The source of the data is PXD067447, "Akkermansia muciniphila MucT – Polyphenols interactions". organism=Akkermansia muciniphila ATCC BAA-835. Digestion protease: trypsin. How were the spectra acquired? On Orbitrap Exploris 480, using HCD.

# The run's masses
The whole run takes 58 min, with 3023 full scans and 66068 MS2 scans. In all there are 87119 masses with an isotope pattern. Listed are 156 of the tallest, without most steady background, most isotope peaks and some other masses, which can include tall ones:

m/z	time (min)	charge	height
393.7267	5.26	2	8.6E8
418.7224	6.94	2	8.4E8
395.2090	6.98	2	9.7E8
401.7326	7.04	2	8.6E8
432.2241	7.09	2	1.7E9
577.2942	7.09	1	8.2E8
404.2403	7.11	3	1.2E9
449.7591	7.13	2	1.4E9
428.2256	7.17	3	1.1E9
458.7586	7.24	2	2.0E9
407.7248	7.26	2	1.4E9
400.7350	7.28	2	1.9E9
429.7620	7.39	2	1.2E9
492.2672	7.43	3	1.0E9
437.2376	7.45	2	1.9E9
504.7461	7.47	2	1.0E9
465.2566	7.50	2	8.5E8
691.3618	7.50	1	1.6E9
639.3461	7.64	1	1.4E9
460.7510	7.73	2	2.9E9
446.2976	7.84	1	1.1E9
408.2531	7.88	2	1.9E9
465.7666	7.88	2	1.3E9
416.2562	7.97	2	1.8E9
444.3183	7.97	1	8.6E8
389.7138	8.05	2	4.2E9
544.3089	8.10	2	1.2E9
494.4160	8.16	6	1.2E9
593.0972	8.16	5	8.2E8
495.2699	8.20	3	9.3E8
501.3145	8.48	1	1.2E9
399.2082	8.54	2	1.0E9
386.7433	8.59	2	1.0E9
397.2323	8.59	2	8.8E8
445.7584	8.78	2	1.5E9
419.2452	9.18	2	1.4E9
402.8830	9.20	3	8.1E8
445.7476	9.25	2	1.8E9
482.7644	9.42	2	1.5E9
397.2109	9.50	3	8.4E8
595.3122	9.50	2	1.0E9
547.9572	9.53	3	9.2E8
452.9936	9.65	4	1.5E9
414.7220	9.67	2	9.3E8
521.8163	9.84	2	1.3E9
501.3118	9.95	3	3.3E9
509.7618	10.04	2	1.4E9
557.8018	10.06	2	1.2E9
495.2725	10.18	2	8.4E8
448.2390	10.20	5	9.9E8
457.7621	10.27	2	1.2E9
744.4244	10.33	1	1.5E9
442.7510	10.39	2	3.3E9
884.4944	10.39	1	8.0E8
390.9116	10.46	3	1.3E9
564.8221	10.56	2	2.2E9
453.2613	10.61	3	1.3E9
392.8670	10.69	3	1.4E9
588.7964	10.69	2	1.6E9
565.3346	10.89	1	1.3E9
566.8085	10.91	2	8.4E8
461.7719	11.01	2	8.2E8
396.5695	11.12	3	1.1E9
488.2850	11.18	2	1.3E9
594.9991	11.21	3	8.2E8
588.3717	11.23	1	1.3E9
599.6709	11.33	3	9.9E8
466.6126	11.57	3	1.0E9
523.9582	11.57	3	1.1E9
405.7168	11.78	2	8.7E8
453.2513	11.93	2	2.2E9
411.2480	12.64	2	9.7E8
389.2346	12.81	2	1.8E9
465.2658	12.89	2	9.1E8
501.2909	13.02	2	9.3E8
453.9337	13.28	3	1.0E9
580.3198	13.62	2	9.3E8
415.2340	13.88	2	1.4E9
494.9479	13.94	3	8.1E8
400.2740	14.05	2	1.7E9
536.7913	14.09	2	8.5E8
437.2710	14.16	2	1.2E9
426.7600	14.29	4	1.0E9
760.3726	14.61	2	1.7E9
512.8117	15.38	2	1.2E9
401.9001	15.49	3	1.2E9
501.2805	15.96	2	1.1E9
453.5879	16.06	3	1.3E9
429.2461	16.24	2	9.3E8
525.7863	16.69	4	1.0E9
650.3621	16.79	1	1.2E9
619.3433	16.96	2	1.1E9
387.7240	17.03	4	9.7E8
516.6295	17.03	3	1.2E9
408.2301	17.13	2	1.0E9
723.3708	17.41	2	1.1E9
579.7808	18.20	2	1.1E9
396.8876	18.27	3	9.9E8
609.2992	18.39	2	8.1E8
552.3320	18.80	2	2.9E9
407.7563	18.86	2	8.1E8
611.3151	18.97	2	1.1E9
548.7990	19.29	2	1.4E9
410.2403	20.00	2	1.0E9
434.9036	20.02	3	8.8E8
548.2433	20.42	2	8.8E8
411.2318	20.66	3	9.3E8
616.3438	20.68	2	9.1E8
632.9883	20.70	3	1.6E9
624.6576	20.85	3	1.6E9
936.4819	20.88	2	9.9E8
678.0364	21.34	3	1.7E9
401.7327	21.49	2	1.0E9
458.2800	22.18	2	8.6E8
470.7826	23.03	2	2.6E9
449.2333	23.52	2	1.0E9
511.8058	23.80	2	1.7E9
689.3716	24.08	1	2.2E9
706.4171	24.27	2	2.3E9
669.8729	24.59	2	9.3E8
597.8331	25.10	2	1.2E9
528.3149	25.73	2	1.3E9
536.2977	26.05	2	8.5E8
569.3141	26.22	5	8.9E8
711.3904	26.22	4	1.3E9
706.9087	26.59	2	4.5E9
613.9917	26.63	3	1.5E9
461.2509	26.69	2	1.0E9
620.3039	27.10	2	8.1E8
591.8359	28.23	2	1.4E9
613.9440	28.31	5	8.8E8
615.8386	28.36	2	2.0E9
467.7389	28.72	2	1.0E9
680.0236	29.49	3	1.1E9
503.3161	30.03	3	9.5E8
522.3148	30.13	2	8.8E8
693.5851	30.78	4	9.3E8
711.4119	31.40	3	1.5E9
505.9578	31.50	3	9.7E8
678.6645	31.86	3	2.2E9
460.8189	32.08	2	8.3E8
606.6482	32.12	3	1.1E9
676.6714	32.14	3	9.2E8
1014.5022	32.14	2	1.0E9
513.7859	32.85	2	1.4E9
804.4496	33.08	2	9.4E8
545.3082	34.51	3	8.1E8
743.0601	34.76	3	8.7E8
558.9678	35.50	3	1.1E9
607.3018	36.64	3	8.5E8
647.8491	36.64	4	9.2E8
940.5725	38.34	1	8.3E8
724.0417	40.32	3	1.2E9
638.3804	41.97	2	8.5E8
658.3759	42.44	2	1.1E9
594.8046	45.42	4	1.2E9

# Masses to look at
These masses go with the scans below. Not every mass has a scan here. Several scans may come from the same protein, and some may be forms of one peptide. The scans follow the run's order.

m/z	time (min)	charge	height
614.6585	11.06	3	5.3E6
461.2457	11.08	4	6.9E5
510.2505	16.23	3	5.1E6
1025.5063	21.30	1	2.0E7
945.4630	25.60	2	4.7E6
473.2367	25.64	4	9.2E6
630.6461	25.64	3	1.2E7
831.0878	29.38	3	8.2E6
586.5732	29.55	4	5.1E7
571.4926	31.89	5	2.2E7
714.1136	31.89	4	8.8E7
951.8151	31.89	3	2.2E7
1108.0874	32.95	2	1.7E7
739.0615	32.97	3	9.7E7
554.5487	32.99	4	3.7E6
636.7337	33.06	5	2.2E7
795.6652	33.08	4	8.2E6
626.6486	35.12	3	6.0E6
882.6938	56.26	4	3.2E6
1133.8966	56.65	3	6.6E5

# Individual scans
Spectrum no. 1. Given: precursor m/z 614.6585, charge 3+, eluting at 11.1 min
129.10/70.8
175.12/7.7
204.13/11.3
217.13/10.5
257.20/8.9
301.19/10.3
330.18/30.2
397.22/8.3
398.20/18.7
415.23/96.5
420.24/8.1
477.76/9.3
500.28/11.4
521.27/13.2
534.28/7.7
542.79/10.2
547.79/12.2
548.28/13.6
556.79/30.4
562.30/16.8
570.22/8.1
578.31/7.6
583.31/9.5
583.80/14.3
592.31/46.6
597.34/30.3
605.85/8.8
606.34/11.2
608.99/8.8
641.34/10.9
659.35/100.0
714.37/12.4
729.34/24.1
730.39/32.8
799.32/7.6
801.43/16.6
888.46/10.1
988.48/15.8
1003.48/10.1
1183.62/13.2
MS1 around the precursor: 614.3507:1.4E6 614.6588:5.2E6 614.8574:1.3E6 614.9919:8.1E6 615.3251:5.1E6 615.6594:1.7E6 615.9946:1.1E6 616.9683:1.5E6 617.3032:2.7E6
Marked peaks: 204.13: y2 +GK, 415.23: y4 +PN, 562.30: y5 +F, 659.35: y6 +P, 330.18: y6++, 730.39: y7 +A, 801.43: y8 +A, 888.46: y9 +S, 1003.48: y10 +D, 729.34: y14++, 257.20: b2 +KK, 129.10: b2++, 420.24: b7++, 477.76: b8++ +D, 521.27: b9++ +S, 556.79: b10++ +A, 1183.62: b11 +A, 592.31: b11++, 714.37: b13++ +PF, 397.22: y4-H2O, 398.20: y4-NH3, 547.79: b10-H2O++, 548.28: b10-NH3++, 583.31: b11-H2O++, 583.80: b11-NH3++, 608.99: parent-NH3+++
Plausible peptides:
1. KKKPPMEDSAAPFPNGK	almost certain, 99%
Protein: Catalase (Amuc_2070, B2UPA8)

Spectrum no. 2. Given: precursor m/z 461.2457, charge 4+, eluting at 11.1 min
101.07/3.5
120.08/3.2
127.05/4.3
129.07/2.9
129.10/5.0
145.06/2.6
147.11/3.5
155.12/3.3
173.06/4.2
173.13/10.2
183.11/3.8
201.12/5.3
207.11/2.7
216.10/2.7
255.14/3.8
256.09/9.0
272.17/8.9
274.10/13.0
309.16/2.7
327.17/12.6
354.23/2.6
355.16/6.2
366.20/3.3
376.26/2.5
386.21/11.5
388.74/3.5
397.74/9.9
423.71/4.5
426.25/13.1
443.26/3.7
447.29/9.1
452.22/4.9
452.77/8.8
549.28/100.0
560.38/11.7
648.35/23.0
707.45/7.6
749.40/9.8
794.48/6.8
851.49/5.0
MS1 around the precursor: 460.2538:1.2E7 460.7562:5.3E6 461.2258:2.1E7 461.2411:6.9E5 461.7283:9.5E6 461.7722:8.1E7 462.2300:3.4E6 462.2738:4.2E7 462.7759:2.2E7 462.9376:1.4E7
Marked peaks: 147.11: y1 +K, 129.10: b2++ +KK, 120.08: immonium F
Plausible peptides:
1. KKKPPMEDSAAPFPNGK	about even, 60%
Protein: Catalase (Amuc_2070, B2UPA8), if the peptide is right
Looks chimeric with: AGSFLATKK [z=2] - 129.07: b2, 216.10: b3, 376.26: y3, 447.29: y4, 560.38: y5, 707.45: y6, 794.48: y7

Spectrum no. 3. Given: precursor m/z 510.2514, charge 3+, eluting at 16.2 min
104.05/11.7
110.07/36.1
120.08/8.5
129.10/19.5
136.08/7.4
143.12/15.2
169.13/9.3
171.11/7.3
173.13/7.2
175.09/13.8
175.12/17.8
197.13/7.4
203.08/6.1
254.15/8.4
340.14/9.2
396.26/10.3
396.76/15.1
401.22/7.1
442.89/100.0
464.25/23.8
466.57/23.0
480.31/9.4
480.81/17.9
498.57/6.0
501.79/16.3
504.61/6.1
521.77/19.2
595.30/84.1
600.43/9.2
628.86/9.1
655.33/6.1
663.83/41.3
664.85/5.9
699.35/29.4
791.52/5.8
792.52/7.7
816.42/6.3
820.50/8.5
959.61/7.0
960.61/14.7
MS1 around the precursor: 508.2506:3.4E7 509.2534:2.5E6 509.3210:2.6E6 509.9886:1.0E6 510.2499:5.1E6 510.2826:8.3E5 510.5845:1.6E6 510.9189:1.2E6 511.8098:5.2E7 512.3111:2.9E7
Marked peaks: 175.12: y1 +R, 464.25: y7++, 521.77: y8++ +D, 595.30: y9++ +F, 663.83: y10++ +H, 442.89: y10+++, 699.35: y11++ +A, 466.57: y11+++, 203.08: b2 +MA, 340.14: b3 +H, 175.09: a2, 104.05: immonium M, 110.07: immonium H, 120.08: immonium F
Plausible peptides:
1. MAHFDQERIPER	almost certain, 99%
Protein: Catalase (Amuc_2070, B2UPA8)

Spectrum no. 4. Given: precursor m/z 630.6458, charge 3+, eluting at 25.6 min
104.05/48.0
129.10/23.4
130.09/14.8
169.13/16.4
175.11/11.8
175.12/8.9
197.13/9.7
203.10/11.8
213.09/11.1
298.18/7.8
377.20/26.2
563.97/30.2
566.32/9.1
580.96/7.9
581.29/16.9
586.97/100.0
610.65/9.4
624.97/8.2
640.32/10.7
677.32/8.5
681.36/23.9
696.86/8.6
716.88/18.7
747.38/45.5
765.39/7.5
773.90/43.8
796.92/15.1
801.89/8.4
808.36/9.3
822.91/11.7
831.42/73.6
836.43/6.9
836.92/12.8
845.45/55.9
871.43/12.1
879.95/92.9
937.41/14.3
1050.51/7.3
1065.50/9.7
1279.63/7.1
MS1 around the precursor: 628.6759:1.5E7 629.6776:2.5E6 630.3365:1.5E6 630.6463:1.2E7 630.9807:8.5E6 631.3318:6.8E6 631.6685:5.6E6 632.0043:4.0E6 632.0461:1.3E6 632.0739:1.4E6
Marked peaks: 175.12: y1 +R, 377.20: y3 +AM, 566.32: y9++, 681.36: y11++ +TE, 716.88: y12++ +A, 773.90: y13++ +N, 831.42: y14++ +D, 879.95: y15++ +P, 586.97: y15+++, 765.39: y13-NH3++, 822.91: y14-NH3++, 871.43: y15-NH3++, 624.97: parent-NH3+++, 213.09: int(PD), 104.05: immonium M
Plausible peptides:
1. MPDNATEKIRELDAMR	almost certain, 99%
Protein: Catalase (Amuc_2070, B2UPA8)
Looks chimeric with: TTPVTITLKEMSDDGKR [z=3] - 203.10: b2, 677.32: y6, 808.36: y7, 937.41: y8, 1065.50: y9, 1279.63: y11

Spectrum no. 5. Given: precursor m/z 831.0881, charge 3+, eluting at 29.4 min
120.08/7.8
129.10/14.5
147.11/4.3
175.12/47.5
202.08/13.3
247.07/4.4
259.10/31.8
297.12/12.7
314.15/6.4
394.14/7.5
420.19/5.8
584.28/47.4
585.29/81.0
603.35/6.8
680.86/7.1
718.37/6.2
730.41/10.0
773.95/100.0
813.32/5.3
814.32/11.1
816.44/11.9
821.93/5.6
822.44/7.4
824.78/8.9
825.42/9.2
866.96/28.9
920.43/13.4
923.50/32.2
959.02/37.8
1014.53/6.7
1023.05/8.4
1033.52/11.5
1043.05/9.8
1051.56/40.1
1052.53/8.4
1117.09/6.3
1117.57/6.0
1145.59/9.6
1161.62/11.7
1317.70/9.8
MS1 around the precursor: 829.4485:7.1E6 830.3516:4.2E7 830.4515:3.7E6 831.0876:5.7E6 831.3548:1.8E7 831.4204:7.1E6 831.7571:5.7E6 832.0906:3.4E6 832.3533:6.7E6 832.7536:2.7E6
Marked peaks: 147.11: y1 +K, 603.35: y5, 718.37: y6 +D, 920.43: y8 +SD, 1033.52: y9 +I, 1161.62: y10 +K, 1317.70: y12 +GV, 816.44: y15++ +SNL, 866.96: y16++ +T, 923.50: y17++ +L, 959.02: y18++ +A, 1023.05: y19++ +Q, 1051.56: y20++ +G, 1117.09: y21++ +M, 1145.59: y22++ +G, 202.08: b2 +SN, 259.10: b3 +G, 129.10: y1-H2O, 1014.53: y19-NH3++, 1043.05: y20-NH3++, 825.42: parent-NH3+++
Plausible peptides:
1. SNGMGQALTSNLGVKISDDQNTLK	almost certain, 99%
Protein: Catalase (Amuc_2070, B2UPA8)

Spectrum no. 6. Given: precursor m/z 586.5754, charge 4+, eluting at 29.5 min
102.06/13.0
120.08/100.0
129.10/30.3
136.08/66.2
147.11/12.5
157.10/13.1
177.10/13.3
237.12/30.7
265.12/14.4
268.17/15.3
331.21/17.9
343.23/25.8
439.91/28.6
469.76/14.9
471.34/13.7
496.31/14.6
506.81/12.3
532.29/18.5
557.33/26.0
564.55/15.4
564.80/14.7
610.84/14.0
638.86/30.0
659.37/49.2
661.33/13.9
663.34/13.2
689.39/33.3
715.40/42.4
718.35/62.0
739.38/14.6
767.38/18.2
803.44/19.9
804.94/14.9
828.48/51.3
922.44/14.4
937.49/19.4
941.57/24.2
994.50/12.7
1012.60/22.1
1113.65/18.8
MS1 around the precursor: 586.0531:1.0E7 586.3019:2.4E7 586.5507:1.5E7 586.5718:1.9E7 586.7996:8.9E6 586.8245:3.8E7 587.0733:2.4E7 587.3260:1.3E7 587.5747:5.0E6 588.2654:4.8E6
Marked peaks: 147.11: y1 +K, 343.23: y3 +PV, 715.40: y6 +EDK, 828.48: y7 +L, 941.57: y8 +L, 1012.60: y9 +A, 506.81: y9++, 1113.65: y10 +T, 557.33: y10++, 638.86: y11++ +Y, 129.10: b2++ +KK, 803.44: b7, 237.12: int(YT-CO), 265.12: int(YT), 102.06: immonium E, 120.08: immonium F, 136.08: immonium Y
Plausible peptides:
1. KKLDGFNYTYTALLEDKPVK	highly likely, 90%
Protein: DEAD/DEAH box helicase domain protein (Amuc_2025, B2UP64)
Looks chimeric with: RVFEEGFGCPGLIAVHQNPSGK [z=4] - 532.29: b4, 661.33: b5, 718.35: b6, 767.38: y7, 922.44: b8, 937.49: y9

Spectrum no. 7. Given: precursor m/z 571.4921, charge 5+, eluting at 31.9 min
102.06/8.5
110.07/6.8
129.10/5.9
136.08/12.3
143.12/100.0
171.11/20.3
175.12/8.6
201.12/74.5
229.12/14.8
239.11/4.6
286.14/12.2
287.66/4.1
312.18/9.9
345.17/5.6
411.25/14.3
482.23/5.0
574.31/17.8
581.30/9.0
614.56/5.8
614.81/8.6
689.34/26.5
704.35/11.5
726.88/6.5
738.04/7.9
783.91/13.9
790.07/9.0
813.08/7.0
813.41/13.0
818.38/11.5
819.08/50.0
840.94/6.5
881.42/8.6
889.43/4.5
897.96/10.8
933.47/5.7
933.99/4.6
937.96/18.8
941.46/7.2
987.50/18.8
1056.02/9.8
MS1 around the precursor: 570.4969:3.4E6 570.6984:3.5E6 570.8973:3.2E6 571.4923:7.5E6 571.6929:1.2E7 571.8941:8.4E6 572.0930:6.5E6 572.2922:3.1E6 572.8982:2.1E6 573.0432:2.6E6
Marked peaks: 175.12: y1 +R, 312.18: y2 +H, 411.25: y3 +V, 574.31: y4 +Y, 287.66: y4++, 689.34: y5 +D, 345.17: y5++, 818.38: y6 +E, 881.42: y14++, 937.96: y15++ +I, 987.50: y16++ +V, 1056.02: y17++ +H, 704.35: y17+++, 738.04: y18+++ +T, 790.07: y20+++ +GV, 819.08: y21+++ +S, 171.11: b2 +GI, 286.14: b3 +D, 143.12: a2, 201.12: int(IS), 229.12: int(ID), 239.11: int(TH), 102.06: immonium E, 110.07: immonium H, 136.08: immonium Y
Plausible peptides:
1. GIDISGVTHVINYRVPENAEDYVHR	almost certain, 99%
Protein: DEAD/DEAH box helicase domain protein (Amuc_2025, B2UP64)

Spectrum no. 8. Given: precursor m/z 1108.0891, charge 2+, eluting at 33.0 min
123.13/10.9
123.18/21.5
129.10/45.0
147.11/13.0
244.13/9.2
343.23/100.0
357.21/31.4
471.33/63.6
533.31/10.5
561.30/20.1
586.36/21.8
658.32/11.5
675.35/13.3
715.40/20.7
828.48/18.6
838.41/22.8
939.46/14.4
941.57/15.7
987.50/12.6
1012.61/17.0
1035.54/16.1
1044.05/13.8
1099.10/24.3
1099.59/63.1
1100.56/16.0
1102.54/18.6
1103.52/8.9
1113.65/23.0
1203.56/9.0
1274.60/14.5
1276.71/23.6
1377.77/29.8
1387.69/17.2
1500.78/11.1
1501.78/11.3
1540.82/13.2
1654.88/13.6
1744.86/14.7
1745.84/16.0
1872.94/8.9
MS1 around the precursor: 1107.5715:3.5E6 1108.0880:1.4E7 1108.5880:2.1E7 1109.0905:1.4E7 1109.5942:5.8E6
Relative to scan 6, the neutral mass is about 128.11 Da lighter. Shared peaks include that scan's y1, y3, y6, y7, y8, y9 and y10. Shifted by that mass: scan 6's b7 to 675.35 (b6 here).
Marked peaks: 147.11: y1 +K, 343.23: y3 +PV, 471.33: y4 +K, 586.36: y5 +D, 715.40: y6 +E, 828.48: y7 +L, 941.57: y8 +L, 1012.61: y9 +A, 1113.65: y10 +T, 1276.71: y11 +Y, 1377.77: y12 +T, 1540.82: y13 +Y, 1654.88: y14 +N, 987.50: y17++ +DGF, 1044.05: y18++ +L, 357.21: b3 +KLD, 561.30: b5 +GF, 675.35: b6 +N, 838.41: b7 +Y, 939.46: b8 +T, 1203.56: b10 +YT, 1274.60: b11 +A, 1387.69: b12 +L, 1500.78: b13 +L, 1744.86: b15 +ED, 1872.94: b16 +K, 129.10: y1-H2O, 658.32: b6-NH3, 533.31: a5, 244.13: int(DK), 1501.78: b13 M+1
Plausible peptides:
1. KLDGFNYTYTALLEDKPVK	almost certain, 99%
Protein: DEAD/DEAH box helicase domain protein (Amuc_2025, B2UP64)

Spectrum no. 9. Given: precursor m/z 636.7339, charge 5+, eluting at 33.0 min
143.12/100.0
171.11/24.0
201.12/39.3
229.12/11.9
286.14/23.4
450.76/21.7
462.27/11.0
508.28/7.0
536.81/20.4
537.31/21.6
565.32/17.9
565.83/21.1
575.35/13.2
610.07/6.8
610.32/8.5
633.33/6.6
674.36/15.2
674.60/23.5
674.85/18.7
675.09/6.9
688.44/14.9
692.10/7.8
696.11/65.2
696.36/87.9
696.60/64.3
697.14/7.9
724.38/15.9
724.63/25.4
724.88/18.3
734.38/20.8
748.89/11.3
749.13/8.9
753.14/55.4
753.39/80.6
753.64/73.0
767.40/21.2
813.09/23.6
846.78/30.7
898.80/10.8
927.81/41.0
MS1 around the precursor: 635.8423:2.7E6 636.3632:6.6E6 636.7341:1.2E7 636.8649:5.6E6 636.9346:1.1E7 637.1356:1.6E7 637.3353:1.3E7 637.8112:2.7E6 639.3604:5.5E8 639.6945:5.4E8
Relative to scan 7, the neutral mass is about 326.21 Da heavier. The peaks in common include scan 7's b2 and b3. Moved by the same mass, divided by the ion's charge: that scan's y4++ to 450.76 (y7++ here), y5++ to 508.28 (y8++ here), y17+++ to 813.09 (y20+++ here), y18+++ to 846.78 (y21+++ here), y20+++ to 898.80 (y23+++ here).
Marked peaks: 450.76: y7++, 508.28: y8++ +D, 734.38: y18+++, 767.40: y19+++ +V, 813.09: y20+++ +H, 846.78: y21+++ +T, 898.80: y23+++ +GV, 927.81: y24+++ +S, 171.11: b2 +GI, 286.14: b3 +D, 143.12: a2, 633.33: parent-NH3^5
Plausible peptides:
1. GIDISGVTHVINYRVPENAEDYVHRIGR	highly likely, 90%
Protein: DEAD/DEAH box helicase domain protein (Amuc_2025, B2UP64)

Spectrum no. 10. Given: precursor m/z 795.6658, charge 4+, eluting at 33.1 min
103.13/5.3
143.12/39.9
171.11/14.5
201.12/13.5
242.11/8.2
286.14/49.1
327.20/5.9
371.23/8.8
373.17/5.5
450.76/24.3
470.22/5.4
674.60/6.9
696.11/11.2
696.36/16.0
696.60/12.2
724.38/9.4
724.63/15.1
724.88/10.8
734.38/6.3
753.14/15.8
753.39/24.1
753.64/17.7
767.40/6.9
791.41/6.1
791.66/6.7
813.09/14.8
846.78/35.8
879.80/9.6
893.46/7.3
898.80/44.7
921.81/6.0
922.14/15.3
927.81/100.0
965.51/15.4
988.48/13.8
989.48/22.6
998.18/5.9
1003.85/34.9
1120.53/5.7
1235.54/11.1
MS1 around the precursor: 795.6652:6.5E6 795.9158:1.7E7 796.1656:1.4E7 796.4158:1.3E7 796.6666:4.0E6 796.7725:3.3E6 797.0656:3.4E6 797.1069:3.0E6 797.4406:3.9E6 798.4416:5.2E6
Same neutral mass as scan 9, in a different charge state and at about the same time. Shared peaks include that scan's b3, y7++, y18+++, y19+++, y20+++, y21+++, y23+++ and y24+++.
Marked peaks: 450.76: y7++, 734.38: y18+++, 767.40: y19+++ +V, 813.09: y20+++ +H, 846.78: y21+++ +T, 879.80: y22+++ +V, 898.80: y23+++ +G, 927.81: y24+++ +S, 965.51: y25+++ +I, 724.38: y25++++, 1003.85: y26+++ +D, 753.14: y26++++, 171.11: b2 +GI, 286.14: b3 +D, 143.12: a2, 791.41: parent-NH3++++, 201.12: int(IS), 327.20: int(VIN), 373.17: int(DISG), 724.63: y25++++ M+1, 724.88: y25++++ M+2, 753.39: y26++++ M+1, 753.64: y26++++ M+2, 791.66: parent-NH3++++ M+1
Plausible peptides:
1. GIDISGVTHVINYRVPENAEDYVHRIGR	highly likely, 90%
Protein: DEAD/DEAH box helicase domain protein (Amuc_2025, B2UP64)

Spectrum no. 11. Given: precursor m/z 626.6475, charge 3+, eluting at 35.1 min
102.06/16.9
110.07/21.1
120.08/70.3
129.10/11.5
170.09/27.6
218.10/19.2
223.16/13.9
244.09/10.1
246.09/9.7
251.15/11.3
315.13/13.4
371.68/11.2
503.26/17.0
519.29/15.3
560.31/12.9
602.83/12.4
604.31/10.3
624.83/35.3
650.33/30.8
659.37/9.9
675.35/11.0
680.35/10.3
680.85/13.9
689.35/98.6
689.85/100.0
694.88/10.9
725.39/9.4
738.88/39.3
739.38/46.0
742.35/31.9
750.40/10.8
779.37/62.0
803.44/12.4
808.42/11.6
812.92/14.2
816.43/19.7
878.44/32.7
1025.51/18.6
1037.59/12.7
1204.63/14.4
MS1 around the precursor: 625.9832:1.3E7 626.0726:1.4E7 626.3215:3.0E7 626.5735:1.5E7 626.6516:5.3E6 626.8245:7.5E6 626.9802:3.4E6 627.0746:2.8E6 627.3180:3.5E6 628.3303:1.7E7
Marked peaks: 878.44: y7, 560.31: y9++ +KI, 624.83: y10++ +E, 675.35: y11++ +T, 102.06: immonium E
Plausible peptides:
1. TPDNTTEKIKDLDTMR	highly likely, 90%
Protein: a variant or close relative of Catalase (Amuc_2070, B2UPA8)
Looks chimeric with: HIYRHTPTLEEVFVEMTRKD [z=4] - 251.15: b2, 519.29: y4, 650.33: y5, 779.37: y6, 808.42: b6, 1025.51: y8

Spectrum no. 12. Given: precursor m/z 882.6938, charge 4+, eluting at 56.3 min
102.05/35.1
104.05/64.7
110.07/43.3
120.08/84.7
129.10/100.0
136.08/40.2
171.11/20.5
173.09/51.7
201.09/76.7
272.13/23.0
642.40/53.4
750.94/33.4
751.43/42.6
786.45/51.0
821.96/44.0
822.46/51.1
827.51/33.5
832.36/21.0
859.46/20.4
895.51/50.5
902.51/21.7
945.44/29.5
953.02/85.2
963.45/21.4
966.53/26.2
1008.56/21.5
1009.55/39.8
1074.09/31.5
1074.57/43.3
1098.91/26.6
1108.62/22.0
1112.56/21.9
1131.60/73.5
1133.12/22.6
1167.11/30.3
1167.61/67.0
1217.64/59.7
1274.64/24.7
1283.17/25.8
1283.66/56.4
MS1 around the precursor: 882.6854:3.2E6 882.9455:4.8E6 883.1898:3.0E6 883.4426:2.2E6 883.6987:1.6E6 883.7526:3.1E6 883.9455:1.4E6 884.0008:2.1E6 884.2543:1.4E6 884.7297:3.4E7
Marked peaks: 642.40: y5, 827.51: y7 +GK, 750.94: y13++, 786.45: y14++ +A, 821.96: y15++ +A, 895.51: y16++ +F, 953.02: y17++ +D, 1009.55: y18++ +L, 1074.09: y19++ +E, 1131.60: y20++ +D, 1167.11: y21++ +A, 1217.64: y22++ +T, 1283.17: y23++ +M, 201.09: b2 +AE, 272.13: b3 +A, 963.45: b10, 129.10: y1-H2O, 1274.64: y23-NH3++, 832.36: b9-H2O, 945.44: b10-H2O, 173.09: a2, 171.11: int(AV), 102.05: immonium E, 104.05: immonium M, 120.08: immonium F, 822.46: y15++ M+1, 1167.61: y21++ M+1, 1283.66: y23++ M+1
Plausible peptides:
1. AEASGDAFTIMTADELDFAAAVENFIGKPIERK	highly likely, 90%
Protein: DEAD/DEAH box helicase domain protein (Amuc_2025, B2UP64)

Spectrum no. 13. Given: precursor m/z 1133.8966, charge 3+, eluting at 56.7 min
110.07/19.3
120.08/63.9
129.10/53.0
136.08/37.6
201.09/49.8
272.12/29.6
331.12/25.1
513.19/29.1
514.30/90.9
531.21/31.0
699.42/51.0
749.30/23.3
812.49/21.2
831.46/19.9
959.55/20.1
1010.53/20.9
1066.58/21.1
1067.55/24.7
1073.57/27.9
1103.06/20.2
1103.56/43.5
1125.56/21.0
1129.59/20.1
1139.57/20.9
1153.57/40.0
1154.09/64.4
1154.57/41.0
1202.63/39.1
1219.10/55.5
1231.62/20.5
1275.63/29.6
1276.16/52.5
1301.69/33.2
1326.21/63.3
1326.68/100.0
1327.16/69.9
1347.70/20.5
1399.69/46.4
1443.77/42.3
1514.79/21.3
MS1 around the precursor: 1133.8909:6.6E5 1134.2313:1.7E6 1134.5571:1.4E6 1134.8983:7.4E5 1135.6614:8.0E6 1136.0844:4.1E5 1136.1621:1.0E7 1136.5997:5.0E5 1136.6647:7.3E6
Against scan 12, the neutral mass is about 128.08 Da lighter. Recurring here: that scan's b2 and b3. Shifted by that mass, divided by the ion's charge: scan 12's y7 to 699.42 (y6 here), y16++ to 831.46 (y15++ here), y20++ to 1067.55 (y19++ here), y21++ to 1103.06 (y20++ here), y23++ to 1219.10 (y22++ here).
Marked peaks: 514.30: y4, 699.42: y6 +GK, 812.49: y7 +I, 959.55: y8 +F, 1202.63: y10 +EN, 1301.69: y11 +V, 1443.77: y13 +AA, 1514.79: y14 +A, 831.46: y15++ +F, 1067.55: y19++, 1103.06: y20++ +A, 1153.57: y21++ +T, 1219.10: y22++ +M, 1275.63: y23++ +I, 1399.69: y25++ +FT, 201.09: b2 +AE, 272.12: b3 +A, 531.21: b6 +SGD, 749.30: b8 +AF, 513.19: b6-H2O, 331.12: int(ASGD), 120.08: immonium F, 1103.56: y20++ M+1
Plausible peptides:
1. AEASGDAFTIMTADELDFAAAVENFIGKPIER	highly likely, 90%
Protein: DEAD/DEAH box helicase domain protein (Amuc_2025, B2UP64)

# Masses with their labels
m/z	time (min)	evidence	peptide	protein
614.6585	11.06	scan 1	KKKPPMEDSAAPFPNGK	Catalase (B2UPA8)
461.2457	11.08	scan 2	KKKPPMEDSAAPFPNGK (uncertain)	Catalase (B2UPA8), if the peptide is right
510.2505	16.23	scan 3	MAHFDQERIPER	Catalase (B2UPA8)
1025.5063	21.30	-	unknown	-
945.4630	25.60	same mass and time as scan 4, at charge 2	MPDNATEKIRELDAMR	Catalase (B2UPA8)
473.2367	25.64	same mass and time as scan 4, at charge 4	MPDNATEKIRELDAMR	Catalase (B2UPA8)
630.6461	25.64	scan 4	MPDNATEKIRELDAMR	Catalase (B2UPA8)
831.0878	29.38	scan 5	SNGMGQALTSNLGVKISDDQNTLK	Catalase (B2UPA8)
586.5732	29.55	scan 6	KKLDGFNYTYTALLEDKPVK	DEAD/DEAH box helicase domain protein (B2UP64)
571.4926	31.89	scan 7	GIDISGVTHVINYRVPENAEDYVHR	DEAD/DEAH box helicase domain protein (B2UP64)
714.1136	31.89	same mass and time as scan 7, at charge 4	GIDISGVTHVINYRVPENAEDYVHR	DEAD/DEAH box helicase domain protein (B2UP64)
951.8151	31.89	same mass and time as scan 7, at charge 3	GIDISGVTHVINYRVPENAEDYVHR	DEAD/DEAH box helicase domain protein (B2UP64)
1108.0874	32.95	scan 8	KLDGFNYTYTALLEDKPVK	DEAD/DEAH box helicase domain protein (B2UP64)
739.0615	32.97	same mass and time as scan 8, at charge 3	KLDGFNYTYTALLEDKPVK	DEAD/DEAH box helicase domain protein (B2UP64)
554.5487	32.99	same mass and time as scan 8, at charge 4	KLDGFNYTYTALLEDKPVK	DEAD/DEAH box helicase domain protein (B2UP64)
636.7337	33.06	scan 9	GIDISGVTHVINYRVPENAEDYVHRIGR	DEAD/DEAH box helicase domain protein (B2UP64)
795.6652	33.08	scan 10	GIDISGVTHVINYRVPENAEDYVHRIGR	DEAD/DEAH box helicase domain protein (B2UP64)
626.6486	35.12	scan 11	TPDNTTEKIKDLDTMR	a variant or close relative of Catalase (B2UPA8)
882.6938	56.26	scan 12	AEASGDAFTIMTADELDFAAAVENFIGKPIERK	DEAD/DEAH box helicase domain protein (B2UP64)
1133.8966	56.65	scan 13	AEASGDAFTIMTADELDFAAAVENFIGKPIER	DEAD/DEAH box helicase domain protein (B2UP64)

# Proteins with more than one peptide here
- Scans 1, 3, 4, 5 and 11: 5 peptides of Catalase (Amuc_2070, B2UPA8) or of its close relatives. Scan 2 may belong here too.
- Scans 6, 7, 8, 9, 10, 12 and 13: 6 peptides of DEAD/DEAH box helicase domain protein (Amuc_2025, B2UP64). These scans cover residues 303-330 and 334-385 of its 400 residues.